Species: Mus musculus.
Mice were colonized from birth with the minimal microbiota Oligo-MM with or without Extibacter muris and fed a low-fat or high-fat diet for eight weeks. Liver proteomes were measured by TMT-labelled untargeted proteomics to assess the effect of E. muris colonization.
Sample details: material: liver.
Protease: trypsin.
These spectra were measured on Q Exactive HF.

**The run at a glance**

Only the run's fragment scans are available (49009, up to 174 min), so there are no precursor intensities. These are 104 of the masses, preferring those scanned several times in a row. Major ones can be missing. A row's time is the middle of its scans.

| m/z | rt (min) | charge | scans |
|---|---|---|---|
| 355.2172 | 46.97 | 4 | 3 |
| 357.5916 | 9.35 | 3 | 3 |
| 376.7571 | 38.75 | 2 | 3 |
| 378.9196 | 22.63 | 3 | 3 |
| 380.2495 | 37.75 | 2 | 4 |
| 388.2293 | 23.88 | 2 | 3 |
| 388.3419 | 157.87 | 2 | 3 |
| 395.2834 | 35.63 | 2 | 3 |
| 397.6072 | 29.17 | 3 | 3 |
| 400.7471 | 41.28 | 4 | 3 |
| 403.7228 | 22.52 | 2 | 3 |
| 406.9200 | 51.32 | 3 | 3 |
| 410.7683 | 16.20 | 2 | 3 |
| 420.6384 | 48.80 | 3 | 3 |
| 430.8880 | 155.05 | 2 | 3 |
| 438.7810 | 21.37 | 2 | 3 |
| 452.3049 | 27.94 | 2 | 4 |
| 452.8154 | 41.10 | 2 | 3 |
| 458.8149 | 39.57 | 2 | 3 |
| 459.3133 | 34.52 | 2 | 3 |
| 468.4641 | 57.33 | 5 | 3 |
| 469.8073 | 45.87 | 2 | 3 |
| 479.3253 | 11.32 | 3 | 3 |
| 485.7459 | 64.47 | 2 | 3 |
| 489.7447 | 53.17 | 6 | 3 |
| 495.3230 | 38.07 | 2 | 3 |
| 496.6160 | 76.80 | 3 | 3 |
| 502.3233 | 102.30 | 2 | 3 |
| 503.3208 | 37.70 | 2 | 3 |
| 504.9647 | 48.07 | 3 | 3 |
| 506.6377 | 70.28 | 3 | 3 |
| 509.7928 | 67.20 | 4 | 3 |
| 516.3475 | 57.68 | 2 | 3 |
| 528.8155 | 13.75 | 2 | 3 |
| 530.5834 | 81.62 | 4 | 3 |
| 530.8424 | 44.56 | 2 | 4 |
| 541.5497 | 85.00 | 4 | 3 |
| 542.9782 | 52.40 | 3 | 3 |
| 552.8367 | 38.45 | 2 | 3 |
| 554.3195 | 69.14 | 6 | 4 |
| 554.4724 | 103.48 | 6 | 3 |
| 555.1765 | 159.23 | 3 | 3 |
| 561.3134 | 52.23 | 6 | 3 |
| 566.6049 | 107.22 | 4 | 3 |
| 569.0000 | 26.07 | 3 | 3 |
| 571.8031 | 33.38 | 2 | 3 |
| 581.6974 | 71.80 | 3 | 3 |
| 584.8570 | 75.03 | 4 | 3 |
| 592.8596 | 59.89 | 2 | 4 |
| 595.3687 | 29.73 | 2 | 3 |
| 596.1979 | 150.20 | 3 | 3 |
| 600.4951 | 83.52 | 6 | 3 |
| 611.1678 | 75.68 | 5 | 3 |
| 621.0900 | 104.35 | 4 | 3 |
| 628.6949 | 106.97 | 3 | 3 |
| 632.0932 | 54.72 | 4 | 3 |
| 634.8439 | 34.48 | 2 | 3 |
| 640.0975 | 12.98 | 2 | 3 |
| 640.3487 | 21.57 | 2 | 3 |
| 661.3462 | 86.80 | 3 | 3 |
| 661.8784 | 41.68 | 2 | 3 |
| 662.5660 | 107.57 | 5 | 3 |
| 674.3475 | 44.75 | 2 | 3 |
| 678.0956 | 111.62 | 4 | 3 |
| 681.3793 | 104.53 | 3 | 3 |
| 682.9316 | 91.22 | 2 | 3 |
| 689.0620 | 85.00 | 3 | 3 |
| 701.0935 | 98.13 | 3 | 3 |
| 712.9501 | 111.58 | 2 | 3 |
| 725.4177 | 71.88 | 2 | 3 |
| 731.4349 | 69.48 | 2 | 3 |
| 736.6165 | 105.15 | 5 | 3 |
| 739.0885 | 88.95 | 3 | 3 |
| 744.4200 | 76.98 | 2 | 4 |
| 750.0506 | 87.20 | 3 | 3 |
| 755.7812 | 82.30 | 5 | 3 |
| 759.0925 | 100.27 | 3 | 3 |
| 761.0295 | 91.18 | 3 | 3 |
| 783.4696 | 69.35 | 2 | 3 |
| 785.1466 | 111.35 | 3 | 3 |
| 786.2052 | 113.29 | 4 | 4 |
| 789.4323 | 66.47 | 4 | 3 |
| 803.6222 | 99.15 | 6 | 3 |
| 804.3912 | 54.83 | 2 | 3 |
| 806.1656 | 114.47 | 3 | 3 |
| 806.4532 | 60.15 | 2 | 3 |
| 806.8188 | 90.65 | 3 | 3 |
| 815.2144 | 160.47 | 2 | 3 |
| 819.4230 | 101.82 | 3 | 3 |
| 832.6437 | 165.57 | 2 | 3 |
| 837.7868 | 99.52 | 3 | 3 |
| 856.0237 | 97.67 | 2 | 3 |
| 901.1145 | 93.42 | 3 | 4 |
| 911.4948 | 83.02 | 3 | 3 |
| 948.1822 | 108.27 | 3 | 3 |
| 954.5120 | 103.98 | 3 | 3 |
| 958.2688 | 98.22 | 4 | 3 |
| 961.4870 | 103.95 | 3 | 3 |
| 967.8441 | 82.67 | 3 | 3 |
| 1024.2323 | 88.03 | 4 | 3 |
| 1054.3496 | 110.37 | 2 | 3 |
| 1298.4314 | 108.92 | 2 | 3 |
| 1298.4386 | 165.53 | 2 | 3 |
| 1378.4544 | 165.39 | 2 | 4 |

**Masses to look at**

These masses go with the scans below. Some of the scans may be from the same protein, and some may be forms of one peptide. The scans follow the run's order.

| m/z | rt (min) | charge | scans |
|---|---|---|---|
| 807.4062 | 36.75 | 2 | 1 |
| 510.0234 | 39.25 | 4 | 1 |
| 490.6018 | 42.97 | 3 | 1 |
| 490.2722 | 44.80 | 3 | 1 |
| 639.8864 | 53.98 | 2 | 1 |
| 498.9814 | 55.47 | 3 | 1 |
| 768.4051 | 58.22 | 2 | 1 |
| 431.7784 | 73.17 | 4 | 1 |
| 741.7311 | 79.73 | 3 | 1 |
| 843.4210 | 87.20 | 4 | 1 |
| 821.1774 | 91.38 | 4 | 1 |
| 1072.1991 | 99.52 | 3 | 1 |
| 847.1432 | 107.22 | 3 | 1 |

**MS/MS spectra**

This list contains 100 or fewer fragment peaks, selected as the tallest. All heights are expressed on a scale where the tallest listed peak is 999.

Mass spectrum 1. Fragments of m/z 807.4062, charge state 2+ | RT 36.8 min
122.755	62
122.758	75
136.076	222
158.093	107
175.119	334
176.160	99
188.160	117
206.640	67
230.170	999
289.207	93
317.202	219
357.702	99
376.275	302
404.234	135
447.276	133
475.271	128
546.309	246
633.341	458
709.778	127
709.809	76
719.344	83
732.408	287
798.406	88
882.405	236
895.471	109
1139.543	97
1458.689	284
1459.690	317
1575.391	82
Rank 1: (tmt)-SSAASVYAGAGGSGSR
Posterior probability: 99%
Source protein: Keratin, type I cytoskeletal 18 (Krt18, P05784) (or a close relative)
Fragment ions:
- 136.076: Y immonium
- 158.093: y1-NH3
- 175.119: y1
- 230.170: cleaved tag
- 289.207: a1
- 317.202: b1
- 404.234: b2
- 447.276: a3
- 475.271: b3
- 546.309: b4
- 633.341: b5
- 719.344: y9
- 732.408: b6
- 798.406: precursor-H2O++
- 882.405: y10
- 895.471: b7
- 1139.543: y13

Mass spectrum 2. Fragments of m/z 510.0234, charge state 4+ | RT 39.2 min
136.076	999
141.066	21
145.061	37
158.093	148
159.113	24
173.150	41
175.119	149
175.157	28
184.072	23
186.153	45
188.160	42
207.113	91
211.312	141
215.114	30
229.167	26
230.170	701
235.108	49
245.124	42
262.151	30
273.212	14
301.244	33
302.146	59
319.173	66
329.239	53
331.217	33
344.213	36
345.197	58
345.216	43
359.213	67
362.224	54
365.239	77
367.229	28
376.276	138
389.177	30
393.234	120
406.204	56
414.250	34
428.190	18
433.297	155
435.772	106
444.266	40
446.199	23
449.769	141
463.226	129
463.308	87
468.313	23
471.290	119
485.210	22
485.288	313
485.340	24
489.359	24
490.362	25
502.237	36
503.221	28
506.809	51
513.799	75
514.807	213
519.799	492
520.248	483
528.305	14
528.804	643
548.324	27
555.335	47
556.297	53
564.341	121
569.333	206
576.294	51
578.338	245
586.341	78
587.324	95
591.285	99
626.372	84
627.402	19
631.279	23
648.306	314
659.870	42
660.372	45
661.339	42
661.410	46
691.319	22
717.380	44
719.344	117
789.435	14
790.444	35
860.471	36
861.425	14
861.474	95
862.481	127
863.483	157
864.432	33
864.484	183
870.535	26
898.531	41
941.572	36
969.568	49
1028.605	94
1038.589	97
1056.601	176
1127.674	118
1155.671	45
Relative to scan 1, this peptide measures about 423.27 Da heavier. Recurring here: scan 1's y1 and y9. Shifted by that mass: that scan's b3 to 898.531 (b7 here), b4 to 969.568 (b8 here), b5 to 1056.601 (b9 here), b6 to 1155.671 (b10 here).
Rank 1: (tmt)-VRPASSAASVYAGAGGSGSR
Posterior probability: 99%
Source protein: Keratin, type I cytoskeletal 18 (Krt18, P05784) (or a close relative)
Fragment ions:
- 136.076: Y immonium
- 145.061: int. GS
- 158.093: y1-NH3
- 175.119: y1
- 207.113: int. YA-CO
- 230.170: cleaved tag
- 235.108: int. YA
- 245.124: y2-NH3
- 262.151: y2
- 301.244: a1
- 302.146: y3-NH3
- 319.173: y3
- 329.239: b1
- 362.224: b5-NH3++
- 389.177: y4-NH3
- 406.204: y4
- 414.250: b6++
- 446.199: y5-NH3
- 449.769: b7++
- 463.226: y5
- 468.313: b2-NH3
- 485.288: b8++
- 485.340: b2
- 502.237: y6-H2O
- 503.221: y6-NH3
- 519.799: b9-H2O++
- 520.248: y6
- 528.804: b9++
- 569.333: b10-H2O++
- 578.338: b10++
- 591.285: y7
- 631.279: y8-NH3
- 648.306: y8
- 659.870: b11++
- 660.372: b11++ isotope
- 719.344: y9
- 870.535: a7
- 898.531: b7
- 941.572: a8
- 969.568: b8
- 1028.605: a9
- 1038.589: b9-H2O
- 1056.601: b9
- 1127.674: a10
- 1155.671: b10

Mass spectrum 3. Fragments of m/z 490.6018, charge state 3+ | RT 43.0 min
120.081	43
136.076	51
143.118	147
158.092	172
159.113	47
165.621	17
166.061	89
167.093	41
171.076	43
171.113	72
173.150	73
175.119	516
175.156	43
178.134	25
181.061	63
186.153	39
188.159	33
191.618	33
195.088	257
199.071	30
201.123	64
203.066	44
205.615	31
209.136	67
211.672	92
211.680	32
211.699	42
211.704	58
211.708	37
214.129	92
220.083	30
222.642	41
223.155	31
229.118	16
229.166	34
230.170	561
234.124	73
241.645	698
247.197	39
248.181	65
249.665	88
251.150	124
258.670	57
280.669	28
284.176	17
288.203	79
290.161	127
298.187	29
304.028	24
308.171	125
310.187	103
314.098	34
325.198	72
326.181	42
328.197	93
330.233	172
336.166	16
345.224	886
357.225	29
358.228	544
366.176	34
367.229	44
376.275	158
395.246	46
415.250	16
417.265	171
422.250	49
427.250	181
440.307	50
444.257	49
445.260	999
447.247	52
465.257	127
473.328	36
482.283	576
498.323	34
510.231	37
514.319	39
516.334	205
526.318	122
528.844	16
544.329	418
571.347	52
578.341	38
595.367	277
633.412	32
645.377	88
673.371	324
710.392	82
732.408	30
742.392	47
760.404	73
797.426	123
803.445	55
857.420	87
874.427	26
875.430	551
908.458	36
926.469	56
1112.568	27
Rank 1: (tmt)-QSVESDIHGLR
Posterior probability: 99%
Source protein: Keratin, type I cytoskeletal 18 (Krt18, P05784) (or a close relative)
Fragment ions:
- 143.118: int. GL-CO
- 158.092: y1-NH3
- 167.093: int. HG-CO
- 171.113: int. GL
- 175.119: y1
- 195.088: int. HG
- 201.123: int. VE-CO
- 203.066: int. SD
- 223.155: int. IH-CO
- 229.118: int. VE
- 230.170: cleaved tag
- 241.645: y4++
- 251.150: int. IH
- 288.203: y2
- 298.187: y5++
- 308.171: int. IHG
- 328.197: y3-NH3
- 330.233: a1
- 345.224: y3
- 358.228: b1
- 366.176: int. DIH
- 417.265: a2
- 427.250: b2-H2O
- 445.260: b2
- 465.257: y4-NH3
- 482.283: y4
- 516.334: a3
- 526.318: b3-H2O
- 544.329: b3
- 578.341: y5-NH3
- 595.367: y5
- 645.377: a4
- 673.371: b4
- 710.392: y6
- 732.408: a5
- 742.392: b5-H2O
- 760.404: b5
- 797.426: y7
- 857.420: b6-H2O
- 875.430: b6
- 908.458: y8-H2O
- 926.469: y8
- 1112.568: y10

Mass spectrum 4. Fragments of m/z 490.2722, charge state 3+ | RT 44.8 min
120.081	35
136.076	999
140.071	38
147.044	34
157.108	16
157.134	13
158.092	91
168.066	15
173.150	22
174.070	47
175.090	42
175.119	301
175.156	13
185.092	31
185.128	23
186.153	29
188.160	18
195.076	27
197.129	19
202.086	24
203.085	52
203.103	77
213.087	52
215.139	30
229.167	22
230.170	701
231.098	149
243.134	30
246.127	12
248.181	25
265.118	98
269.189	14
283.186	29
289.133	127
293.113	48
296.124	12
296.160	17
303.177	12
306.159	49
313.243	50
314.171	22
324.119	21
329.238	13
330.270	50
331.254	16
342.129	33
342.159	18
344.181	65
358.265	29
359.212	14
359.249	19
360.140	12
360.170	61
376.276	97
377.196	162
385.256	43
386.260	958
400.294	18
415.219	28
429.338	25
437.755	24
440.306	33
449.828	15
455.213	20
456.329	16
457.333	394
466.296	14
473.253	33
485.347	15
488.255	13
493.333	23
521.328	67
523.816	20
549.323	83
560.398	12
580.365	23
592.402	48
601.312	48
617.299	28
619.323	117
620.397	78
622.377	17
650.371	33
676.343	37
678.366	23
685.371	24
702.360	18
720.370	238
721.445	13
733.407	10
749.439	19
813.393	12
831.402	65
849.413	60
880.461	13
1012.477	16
Rank 1: VK(tmt)YETELAMR
Posterior probability: 99%
Source protein: Keratin, type I cytoskeletal 18 (Krt18, P05784) (or a close relative)
Fragment ions:
- 136.076: Y immonium
- 157.108: y1-H2O
- 157.134: int. LA-CO
- 158.092: y1-NH3
- 175.090: int. AM-CO
- 175.119: y1
- 185.128: int. LA
- 203.085: int. AM
- 203.103: int. ET-CO
- 213.087: int. ET-H2O
- 215.139: int. EL-CO
- 230.170: cleaved tag
- 231.098: int. ET
- 243.134: int. EL
- 265.118: int. YE-CO
- 289.133: y2-NH3
- 293.113: int. YE
- 296.160: int. ELA-H2O
- 306.159: y2
- 314.171: int. ELA
- 342.129: int. ETE-H2O
- 344.181: int. TEL
- 360.140: int. ETE
- 360.170: y3-NH3
- 377.196: y3
- 415.219: int. TELA
- 429.338: a2
- 440.306: b2-NH3
- 457.333: b2
- 473.253: y4-NH3
- 493.333: int. K(tmt)Y-CO
- 521.328: int. K(tmt)Y
- 592.402: a3
- 601.312: y5-H2O
- 619.323: y5
- 620.397: b3
- 650.371: int. K(tmt)YE
- 685.371: y9++
- 702.360: y6-H2O
- 720.370: y6
- 721.445: a4
- 749.439: b4
- 831.402: y7-H2O
- 849.413: y7
- 1012.477: y8

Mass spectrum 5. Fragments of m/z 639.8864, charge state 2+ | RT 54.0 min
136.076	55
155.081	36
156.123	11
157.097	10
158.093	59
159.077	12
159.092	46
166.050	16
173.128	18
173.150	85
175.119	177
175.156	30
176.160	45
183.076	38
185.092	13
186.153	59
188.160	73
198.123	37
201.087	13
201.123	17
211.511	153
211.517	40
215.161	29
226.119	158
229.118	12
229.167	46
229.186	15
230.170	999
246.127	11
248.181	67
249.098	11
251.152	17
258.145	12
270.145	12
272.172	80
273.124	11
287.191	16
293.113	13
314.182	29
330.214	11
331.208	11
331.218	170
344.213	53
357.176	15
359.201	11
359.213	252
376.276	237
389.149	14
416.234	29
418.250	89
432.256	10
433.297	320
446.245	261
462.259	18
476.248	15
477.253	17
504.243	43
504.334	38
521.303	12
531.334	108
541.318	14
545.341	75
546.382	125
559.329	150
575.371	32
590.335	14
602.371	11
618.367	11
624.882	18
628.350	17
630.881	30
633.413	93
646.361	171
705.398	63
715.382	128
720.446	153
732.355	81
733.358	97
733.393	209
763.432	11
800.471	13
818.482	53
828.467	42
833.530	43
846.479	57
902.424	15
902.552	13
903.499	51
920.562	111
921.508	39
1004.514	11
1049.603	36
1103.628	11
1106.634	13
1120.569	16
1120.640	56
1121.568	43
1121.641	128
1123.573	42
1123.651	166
Rank 1: (tmt)-ESLSSIGK(tmt)
Posterior probability: 99%
Source protein: Protein FAM136A (Fam136a, Q9CR98)
Fragment ions:
- 173.128: int. SL-CO
- 201.123: int. SL
- 230.170: cleaved tag
- 258.145: int. SIG
- 331.218: a1
- 359.213: b1
- 376.276: y1
- 418.250: a2
- 433.297: y2
- 446.245: b2
- 531.334: a3
- 541.318: b3-H2O
- 546.382: y3
- 559.329: b3
- 618.367: a4
- 628.350: b4-H2O
- 630.881: precursor-H2O++
- 633.413: y4
- 646.361: b4
- 705.398: a5
- 715.382: b5-H2O
- 720.446: y5
- 733.393: b5
- 818.482: a6
- 828.467: b6-H2O
- 833.530: y6
- 846.479: b6
- 902.552: y7-H2O
- 903.499: b7
- 920.562: y7

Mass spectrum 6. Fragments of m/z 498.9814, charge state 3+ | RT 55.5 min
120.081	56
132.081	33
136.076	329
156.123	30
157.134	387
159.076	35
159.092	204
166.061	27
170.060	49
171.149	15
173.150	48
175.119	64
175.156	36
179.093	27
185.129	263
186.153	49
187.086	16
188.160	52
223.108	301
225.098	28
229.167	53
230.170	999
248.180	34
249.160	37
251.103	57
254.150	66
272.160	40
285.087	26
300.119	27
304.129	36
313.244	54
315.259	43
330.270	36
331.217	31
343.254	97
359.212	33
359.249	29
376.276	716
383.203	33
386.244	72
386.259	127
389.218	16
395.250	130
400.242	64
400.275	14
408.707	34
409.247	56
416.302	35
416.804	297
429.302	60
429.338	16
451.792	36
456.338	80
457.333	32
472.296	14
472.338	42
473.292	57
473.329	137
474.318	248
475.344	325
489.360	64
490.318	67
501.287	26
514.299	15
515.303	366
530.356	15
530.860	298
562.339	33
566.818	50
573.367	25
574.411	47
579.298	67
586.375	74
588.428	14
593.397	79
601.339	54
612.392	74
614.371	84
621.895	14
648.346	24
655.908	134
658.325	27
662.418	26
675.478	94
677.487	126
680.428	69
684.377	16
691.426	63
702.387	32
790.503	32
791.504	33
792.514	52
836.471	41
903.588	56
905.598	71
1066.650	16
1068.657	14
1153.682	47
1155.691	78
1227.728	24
Rank 1: LASYLDK(tmt)VK(tmt)
Posterior probability: 99%
Source protein: Keratin, type I cytoskeletal 18 (Krt18, P05784) (or a close relative)
Fragment ions:
- 136.076: Y immonium
- 157.134: a2
- 185.129: b2
- 230.170: cleaved tag
- 254.150: b3-H2O
- 272.160: b3
- 359.249: y1-NH3
- 376.276: y1
- 416.804: y3++
- 457.333: y2-H2O
- 474.318: y4++
- 475.344: y2
- 530.860: y5++
- 586.375: int. LDK(tmt)
- 612.392: y6++
- 655.908: y7++
- 691.426: y8++

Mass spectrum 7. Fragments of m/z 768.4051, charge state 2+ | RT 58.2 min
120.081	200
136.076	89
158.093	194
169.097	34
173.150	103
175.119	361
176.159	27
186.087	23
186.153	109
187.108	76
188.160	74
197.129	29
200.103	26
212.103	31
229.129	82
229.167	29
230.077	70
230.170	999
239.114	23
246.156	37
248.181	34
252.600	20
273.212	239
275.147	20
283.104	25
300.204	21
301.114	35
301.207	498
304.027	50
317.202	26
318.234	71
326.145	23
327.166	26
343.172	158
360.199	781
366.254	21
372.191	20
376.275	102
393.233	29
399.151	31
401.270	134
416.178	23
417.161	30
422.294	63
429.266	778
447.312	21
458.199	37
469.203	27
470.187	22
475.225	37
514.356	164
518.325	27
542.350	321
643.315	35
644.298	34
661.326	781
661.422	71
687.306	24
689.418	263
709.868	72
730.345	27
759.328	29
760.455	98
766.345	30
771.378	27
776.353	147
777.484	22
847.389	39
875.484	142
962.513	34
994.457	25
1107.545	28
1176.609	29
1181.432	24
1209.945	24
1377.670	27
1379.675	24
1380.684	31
Rank 1: (tmt)-AQIFAN(deam)SVDNAR
Posterior probability: 99%
Source protein: Keratin, type I cytoskeletal 18 (Krt18, P05784) (or a close relative)
Fragment ions:
- 120.081: F immonium
- 158.093: y1-NH3
- 169.097: int. SV-H2O
- 175.119: y1
- 186.087: int. NA
- 187.108: int. SV
- 229.129: y2-NH3
- 230.077: int. DN
- 230.170: cleaved tag
- 246.156: y2
- 273.212: a1
- 301.114: int. DNA
- 301.207: b1
- 343.172: y3-NH3
- 360.199: y3
- 401.270: a2
- 416.178: int. SVDN
- 417.161: int. N(deam)SVD
- 429.266: b2
- 458.199: y4-NH3
- 475.225: y4
- 514.356: a3
- 542.350: b3
- 643.315: y6-H2O
- 644.298: y6-NH3
- 661.326: y6
- 661.422: a4
- 689.418: b4
- 759.328: y7-NH3
- 760.455: b5
- 776.353: y7
- 847.389: y8
- 875.484: b6
- 962.513: b7
- 994.457: y9
- 1107.545: y10
- 1176.609: b9

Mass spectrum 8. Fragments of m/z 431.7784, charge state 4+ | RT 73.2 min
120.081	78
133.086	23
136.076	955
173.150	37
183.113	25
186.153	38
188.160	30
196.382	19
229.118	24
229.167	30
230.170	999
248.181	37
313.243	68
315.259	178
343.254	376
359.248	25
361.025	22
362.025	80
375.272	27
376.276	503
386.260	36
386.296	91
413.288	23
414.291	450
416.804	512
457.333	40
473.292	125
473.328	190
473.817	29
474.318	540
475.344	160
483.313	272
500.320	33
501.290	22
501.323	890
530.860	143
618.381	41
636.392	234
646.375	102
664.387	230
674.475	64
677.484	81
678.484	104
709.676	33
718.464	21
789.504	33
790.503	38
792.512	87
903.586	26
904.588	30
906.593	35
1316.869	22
Against scan 6, this peptide measures about 229.16 Da heavier. Recurring here: that scan's y1, y2, y3++, y4++ and y5++. Moved by the same mass: that scan's b2 to 414.291, b3 to 501.323.
Rank 1: (tmt)-LASYLDK(tmt)VK(tmt)
Posterior probability: 99%
Source protein: Keratin, type I cytoskeletal 18 (Krt18, P05784) (or a close relative)
Fragment ions:
- 136.076: Y immonium
- 229.118: int. LD
- 230.170: cleaved tag
- 315.259: a1
- 343.254: b1
- 359.248: y1-NH3
- 376.276: y1
- 386.296: a2
- 414.291: b2
- 416.804: y3++
- 457.333: y2-H2O
- 473.292: int. DK(tmt)
- 473.328: a3
- 474.318: y4++
- 475.344: y2
- 483.313: b3-H2O
- 501.323: b3
- 530.860: y5++
- 636.392: a4
- 646.375: b4-H2O
- 664.387: b4

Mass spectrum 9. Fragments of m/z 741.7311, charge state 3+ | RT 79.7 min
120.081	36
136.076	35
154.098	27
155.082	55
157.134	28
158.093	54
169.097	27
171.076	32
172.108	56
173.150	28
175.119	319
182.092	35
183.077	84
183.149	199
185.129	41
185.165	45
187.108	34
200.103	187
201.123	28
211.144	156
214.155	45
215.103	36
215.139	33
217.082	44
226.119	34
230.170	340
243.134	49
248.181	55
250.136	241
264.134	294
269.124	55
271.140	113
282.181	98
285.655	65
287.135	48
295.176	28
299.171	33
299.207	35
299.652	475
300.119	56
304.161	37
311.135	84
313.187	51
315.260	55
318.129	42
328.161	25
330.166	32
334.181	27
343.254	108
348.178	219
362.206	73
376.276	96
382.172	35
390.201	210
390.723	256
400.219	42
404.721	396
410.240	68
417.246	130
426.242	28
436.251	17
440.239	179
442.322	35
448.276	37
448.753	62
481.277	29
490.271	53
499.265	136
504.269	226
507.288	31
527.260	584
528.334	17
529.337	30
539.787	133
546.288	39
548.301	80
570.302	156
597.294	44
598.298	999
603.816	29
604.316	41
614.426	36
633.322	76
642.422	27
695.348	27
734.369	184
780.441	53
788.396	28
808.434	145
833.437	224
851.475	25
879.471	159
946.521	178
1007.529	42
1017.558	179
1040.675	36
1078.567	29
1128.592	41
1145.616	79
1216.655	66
Rank 1: (tmt)-C(cam)HAPLAQAQALVTSELER
Posterior probability: 99%
Source protein: Protein FAM136A (Fam136a, Q9CR98)
Fragment ions:
- 157.134: int. LA-CO
- 158.093: y1-NH3
- 169.097: int. AP
- 172.108: int. AQ-CO
- 175.119: y1
- 183.149: int. PL-CO
- 185.129: int. LA
- 200.103: int. AQ
- 201.123: int. VT
- 211.144: int. PL
- 215.139: int. EL-CO
- 217.082: int. SE
- 230.170: cleaved tag
- 243.134: int. EL
- 264.134: b2++
- 271.140: int. AQA
- 282.181: int. APL
- 287.135: y2-NH3
- 299.652: b3++
- 300.119: int. TSE-H2O
- 304.161: y2
- 313.187: int. LAQ
- 318.129: int. TSE
- 328.161: int. QAQ
- 330.166: int. SEL
- 348.178: b4++
- 362.206: a1
- 390.201: b1
- 400.219: y3-NH3
- 404.721: b5++
- 410.240: int. PLAQ
- 417.246: y3
- 440.239: b6++
- 481.277: int. PLAQA
- 499.265: a2
- 504.269: b7++
- 527.260: b2
- 539.787: b8++
- 546.288: y4
- 570.302: a3
- 598.298: b3
- 603.816: b9++
- 604.316: b9++ isotope
- 633.322: y5
- 695.348: b4
- 734.369: y6
- 780.441: a5
- 808.434: b5
- 833.437: y7
- 851.475: a6
- 879.471: b6
- 946.521: y8
- 1007.529: b7
- 1017.558: y9
- 1078.567: b8
- 1128.592: y10-NH3
- 1145.616: y10
- 1216.655: y11

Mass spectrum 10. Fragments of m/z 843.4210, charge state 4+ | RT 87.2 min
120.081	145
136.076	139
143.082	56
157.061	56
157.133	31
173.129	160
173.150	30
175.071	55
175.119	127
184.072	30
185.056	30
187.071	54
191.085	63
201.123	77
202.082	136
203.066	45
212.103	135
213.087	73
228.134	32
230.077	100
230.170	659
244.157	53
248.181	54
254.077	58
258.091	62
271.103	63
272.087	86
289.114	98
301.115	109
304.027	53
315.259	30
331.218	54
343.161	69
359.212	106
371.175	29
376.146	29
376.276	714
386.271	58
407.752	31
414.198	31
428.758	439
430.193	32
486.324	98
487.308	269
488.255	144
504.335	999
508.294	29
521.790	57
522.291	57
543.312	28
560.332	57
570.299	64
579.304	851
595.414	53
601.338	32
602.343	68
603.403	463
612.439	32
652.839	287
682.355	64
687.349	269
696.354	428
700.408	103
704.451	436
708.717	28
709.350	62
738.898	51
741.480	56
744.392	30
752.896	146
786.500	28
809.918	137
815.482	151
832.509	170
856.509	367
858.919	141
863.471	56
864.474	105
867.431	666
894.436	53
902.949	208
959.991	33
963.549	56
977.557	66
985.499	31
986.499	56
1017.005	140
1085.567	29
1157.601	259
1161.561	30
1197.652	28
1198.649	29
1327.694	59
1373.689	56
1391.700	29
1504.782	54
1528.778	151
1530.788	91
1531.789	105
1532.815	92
Rank 1: (tmt)-RLLEDGEDFSLNDALDSSNSMQTVQK(tmt)
Posterior probability: 90%
Source protein: Keratin, type I cytoskeletal 18 (Krt18, P05784) (or a close relative)
Fragment ions:
- 120.081: F immonium
- 157.061: int. SS-H2O
- 173.129: int. SL-CO
- 175.071: int. SS
- 184.072: int. SN-H2O
- 185.056: int. DS-H2O
- 187.071: int. GE
- 201.123: int. SL
- 202.082: int. SN
- 203.066: int. DS
- 228.134: int. LN
- 230.077: int. ND
- 230.170: cleaved tag
- 244.157: y2-NH3++
- 271.103: int. SSN-H2O
- 289.114: int. SSN
- 301.115: int. NDA
- 343.161: int. LND
- 376.146: int. SSNS
- 376.276: y1
- 386.271: b1
- 407.752: y5-H2O++
- 414.198: int. LNDA
- 428.758: b5++
- 430.193: int. SLND
- 486.324: y2-H2O
- 487.308: y2-NH3
- 504.335: y2
- 521.790: b7++
- 522.291: b7++ isotope
- 570.299: b8-H2O++
- 579.304: b8++
- 595.414: b3-NH3
- 603.403: y3
- 612.439: b3
- 652.839: b9++
- 687.349: b10-H2O++
- 696.354: b10++
- 704.451: y4
- 741.480: b4
- 752.896: b11++
- 809.918: b12++
- 815.482: y5-NH3
- 832.509: y5
- 856.509: b5
- 858.919: b13-NH3++
- 867.431: b13++
- 894.436: b14-NH3++
- 902.949: b14++
- 963.549: y6
- 1017.005: b16++
- 1157.601: b8
- 1373.689: b10-H2O
- 1391.700: b10
- 1504.782: b11

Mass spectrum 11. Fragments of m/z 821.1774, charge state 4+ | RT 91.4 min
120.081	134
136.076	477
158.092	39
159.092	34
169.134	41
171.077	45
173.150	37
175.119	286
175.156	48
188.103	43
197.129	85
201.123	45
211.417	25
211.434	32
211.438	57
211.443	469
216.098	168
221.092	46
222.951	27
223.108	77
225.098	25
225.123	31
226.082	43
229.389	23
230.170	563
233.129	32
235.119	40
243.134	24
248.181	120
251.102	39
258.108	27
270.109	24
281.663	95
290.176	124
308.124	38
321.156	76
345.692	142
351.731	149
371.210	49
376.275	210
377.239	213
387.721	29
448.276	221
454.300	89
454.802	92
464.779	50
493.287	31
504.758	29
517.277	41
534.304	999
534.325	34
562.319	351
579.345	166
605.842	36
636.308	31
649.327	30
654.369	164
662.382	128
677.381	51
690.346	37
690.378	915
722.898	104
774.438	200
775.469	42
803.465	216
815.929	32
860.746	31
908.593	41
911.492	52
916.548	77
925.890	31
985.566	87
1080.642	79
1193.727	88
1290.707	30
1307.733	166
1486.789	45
Rank 1: (tmt)-FANQILSYGAELDADHPGFK(tmt)DPVYR
Posterior probability: 99%
Source protein: Phenylalanine-4-hydroxylase (Pah, P16331)
Fragment ions:
- 120.081: F immonium
- 136.076: Y immonium
- 158.092: y1-NH3
- 169.134: int. PV-CO
- 175.119: y1
- 197.129: int. PV
- 201.123: int. LS
- 221.092: int. YG
- 223.108: int. SY-CO
- 225.123: int. EL-H2O
- 230.170: cleaved tag
- 235.119: int. HP
- 243.134: int. EL
- 251.102: int. SY
- 258.108: int. GAE
- 308.124: int. SYG
- 321.156: y2-NH3
- 377.239: b1
- 448.276: b2
- 517.277: y4-NH3
- 534.304: y4
- 534.325: a3
- 562.319: b3
- 605.842: y8++
- 649.327: y5
- 654.369: y9++
- 662.382: a4
- 677.381: int. GFK(tmt)D
- 690.378: b4
- 722.898: y10++
- 774.438: int. PGFK(tmt)D
- 775.469: a5
- 803.465: b5
- 815.929: y12++
- 916.548: b6
- 985.566: b7-H2O
- 1290.707: y9-NH3
- 1307.733: y9

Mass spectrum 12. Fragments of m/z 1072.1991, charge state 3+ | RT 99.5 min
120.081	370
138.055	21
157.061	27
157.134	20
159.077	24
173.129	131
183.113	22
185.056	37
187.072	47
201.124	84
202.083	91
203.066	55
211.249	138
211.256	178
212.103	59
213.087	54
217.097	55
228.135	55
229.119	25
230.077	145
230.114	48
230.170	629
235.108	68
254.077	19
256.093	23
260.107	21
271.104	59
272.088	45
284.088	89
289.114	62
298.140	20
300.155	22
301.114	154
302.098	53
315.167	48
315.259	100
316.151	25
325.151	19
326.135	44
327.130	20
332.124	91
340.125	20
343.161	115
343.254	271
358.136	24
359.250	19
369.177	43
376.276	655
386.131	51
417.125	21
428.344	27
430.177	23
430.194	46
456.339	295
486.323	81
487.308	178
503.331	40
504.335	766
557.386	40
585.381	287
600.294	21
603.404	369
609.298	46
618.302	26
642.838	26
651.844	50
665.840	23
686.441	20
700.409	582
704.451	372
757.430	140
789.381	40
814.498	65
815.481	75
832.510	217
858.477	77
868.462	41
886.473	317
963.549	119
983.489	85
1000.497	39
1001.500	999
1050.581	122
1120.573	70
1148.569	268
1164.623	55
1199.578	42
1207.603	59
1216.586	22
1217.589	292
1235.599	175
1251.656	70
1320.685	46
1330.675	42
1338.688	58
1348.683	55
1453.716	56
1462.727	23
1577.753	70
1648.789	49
Against scan 10, this peptide measures about 156.08 Da lighter. The peaks in common include that scan's y1, y2, y3, y4, y5 and y6. Moved by the same mass: that scan's b8 to 1001.500 (b7 here), b10 to 1235.599 (b9 here), b11 to 1348.683 (b10 here).
Rank 1: (tmt)-LLEDGEDFSLNDALDSSNSMQTVQK(tmt)
Posterior probability: 99%
Source protein: Keratin, type I cytoskeletal 18 (Krt18, P05784) (or a close relative)
Fragment ions:
- 120.081: F immonium
- 159.077: int. GE-CO
- 173.129: int. SL-CO
- 183.113: int. SL-H2O
- 185.056: int. DS-H2O
- 187.072: int. GE
- 201.124: int. SL
- 202.083: int. SN
- 203.066: int. DS
- 212.103: int. QT-H2O
- 217.097: int. FS-H2O
- 228.135: int. LN
- 229.119: int. LD
- 230.077: int. ND
- 230.114: int. QT
- 230.170: cleaved tag
- 235.108: int. FS
- 260.107: int. MQ
- 271.104: int. SSN-H2O
- 284.088: int. EDG-H2O
- 289.114: int. SSN
- 298.140: int. LDS-H2O
- 300.155: int. DAL
- 301.114: int. NDA
- 302.098: int. EDG
- 315.167: int. SLN
- 315.259: a1
- 316.151: int. LDS
- 343.161: int. LND
- 343.254: b1
- 359.250: y1-NH3
- 376.276: y1
- 417.125: int. DGED
- 428.344: a2
- 430.194: int. SLND
- 456.339: b2
- 486.323: y2-H2O
- 487.308: y2-NH3
- 504.335: y2
- 557.386: a3
- 585.381: b3
- 603.404: y3
- 686.441: y4-H2O
- 700.409: b4
- 704.451: y4
- 757.430: b5
- 814.498: y5-H2O
- 815.481: y5-NH3
- 832.510: y5
- 858.477: a6
- 868.462: b6-H2O
- 886.473: b6
- 963.549: y6
- 983.489: b7-H2O
- 1001.500: b7
- 1050.581: y7
- 1120.573: a8
- 1148.569: b8
- 1164.623: y8
- 1207.603: a9
- 1217.589: b9-H2O
- 1235.599: b9
- 1251.656: y9
- 1320.685: y10-H2O
- 1330.675: b10-H2O
- 1338.688: y10
- 1348.683: b10
- 1453.716: y11
- 1462.727: b11
- 1577.753: b12
- 1648.789: b13

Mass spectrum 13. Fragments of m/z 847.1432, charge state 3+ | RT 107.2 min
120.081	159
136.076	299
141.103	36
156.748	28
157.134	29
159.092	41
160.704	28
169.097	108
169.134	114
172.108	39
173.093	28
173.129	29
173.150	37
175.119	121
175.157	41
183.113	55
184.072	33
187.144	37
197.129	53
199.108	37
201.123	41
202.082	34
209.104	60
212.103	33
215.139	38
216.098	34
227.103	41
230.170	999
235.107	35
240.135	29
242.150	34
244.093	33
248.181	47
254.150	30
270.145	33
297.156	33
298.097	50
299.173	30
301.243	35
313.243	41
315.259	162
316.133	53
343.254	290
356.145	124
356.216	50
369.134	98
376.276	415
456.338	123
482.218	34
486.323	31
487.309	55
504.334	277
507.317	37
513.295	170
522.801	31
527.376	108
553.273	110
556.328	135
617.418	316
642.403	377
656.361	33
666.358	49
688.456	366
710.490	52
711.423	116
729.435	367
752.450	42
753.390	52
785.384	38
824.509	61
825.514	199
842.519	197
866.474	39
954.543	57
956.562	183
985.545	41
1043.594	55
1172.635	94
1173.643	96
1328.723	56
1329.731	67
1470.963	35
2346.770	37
Rank 1: (tmt)-ILADSINSEVGILC(cam)HALQK(tmt)
Posterior probability: 90%
Source protein: Phenylalanine-4-hydroxylase (Pah, P16331)
Fragment ions:
- 173.129: int. SI-CO
- 183.113: int. SI-H2O
- 184.072: int. NS-H2O
- 201.123: int. SI
- 202.082: int. NS
- 209.104: int. HA
- 230.170: cleaved tag
- 242.150: int. LQ
- 298.097: int. C(cam)H
- 315.259: a1
- 343.254: b1
- 369.134: int. C(cam)HA
- 376.276: y1
- 456.338: b2
- 482.218: int. LC(cam)HA
- 486.323: y2-H2O
- 487.309: y2-NH3
- 504.334: y2
- 527.376: b3
- 617.418: y3
- 642.403: b4
- 688.456: y4
- 711.423: b5-H2O
- 729.435: b5
- 824.509: b6-H2O
- 825.514: y5
- 842.519: b6
- 956.562: b7
- 985.545: y6
- 1043.594: b8
- 1172.635: b9
- 1173.643: b9 isotope
- 1328.723: b11
- 1329.731: b11 isotope

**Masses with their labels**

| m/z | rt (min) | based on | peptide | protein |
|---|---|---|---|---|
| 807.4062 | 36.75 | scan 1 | (tmt)-SSAASVYAGAGGSGSR | Krt18 (or a close relative) |
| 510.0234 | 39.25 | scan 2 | (tmt)-VRPASSAASVYAGAGGSGSR | Krt18 (or a close relative) |
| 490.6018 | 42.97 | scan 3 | (tmt)-QSVESDIHGLR | Krt18 (or a close relative) |
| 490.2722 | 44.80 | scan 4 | VK(tmt)YETELAMR | Krt18 (or a close relative) |
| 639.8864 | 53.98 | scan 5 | (tmt)-ESLSSIGK(tmt) | Fam136a |
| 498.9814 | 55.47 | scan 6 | LASYLDK(tmt)VK(tmt) | Krt18 (or a close relative) |
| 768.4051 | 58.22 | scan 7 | (tmt)-AQIFAN(deam)SVDNAR | Krt18 (or a close relative) |
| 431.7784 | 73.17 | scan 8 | (tmt)-LASYLDK(tmt)VK(tmt) | Krt18 (or a close relative) |
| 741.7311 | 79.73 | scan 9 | (tmt)-C(cam)HAPLAQAQALVTSELER | Fam136a |
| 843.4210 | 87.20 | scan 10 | (tmt)-RLLEDGEDFSLNDALDSSNSMQTVQK(tmt) | Krt18 (or a close relative) |
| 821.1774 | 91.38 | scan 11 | (tmt)-FANQILSYGAELDADHPGFK(tmt)DPVYR | Pah |
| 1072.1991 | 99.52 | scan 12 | (tmt)-LLEDGEDFSLNDALDSSNSMQTVQK(tmt) | Krt18 (or a close relative) |
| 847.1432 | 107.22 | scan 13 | (tmt)-ILADSINSEVGILC(cam)HALQK(tmt) | Pah |

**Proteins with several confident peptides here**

- Scans 1, 2, 3, 4, 6, 7, 8, 10 and 12: 8 peptides of Keratin, type I cytoskeletal 18 (Krt18, P05784). These scans cover residues 27-46, 83-91, 131-142, 159-179 and 375-400 of its 423 residues.
- Scans 5 and 9: 2 peptides of Protein FAM136A (Fam136a, Q9CR98). These scans cover residues 57-74 and 131-138 of its 138 residues.
- Scans 11 and 13: 2 peptides of Phenylalanine-4-hydroxylase (Pah, P16331). These scans cover residues 131-155 and 432-450 of its 453 residues.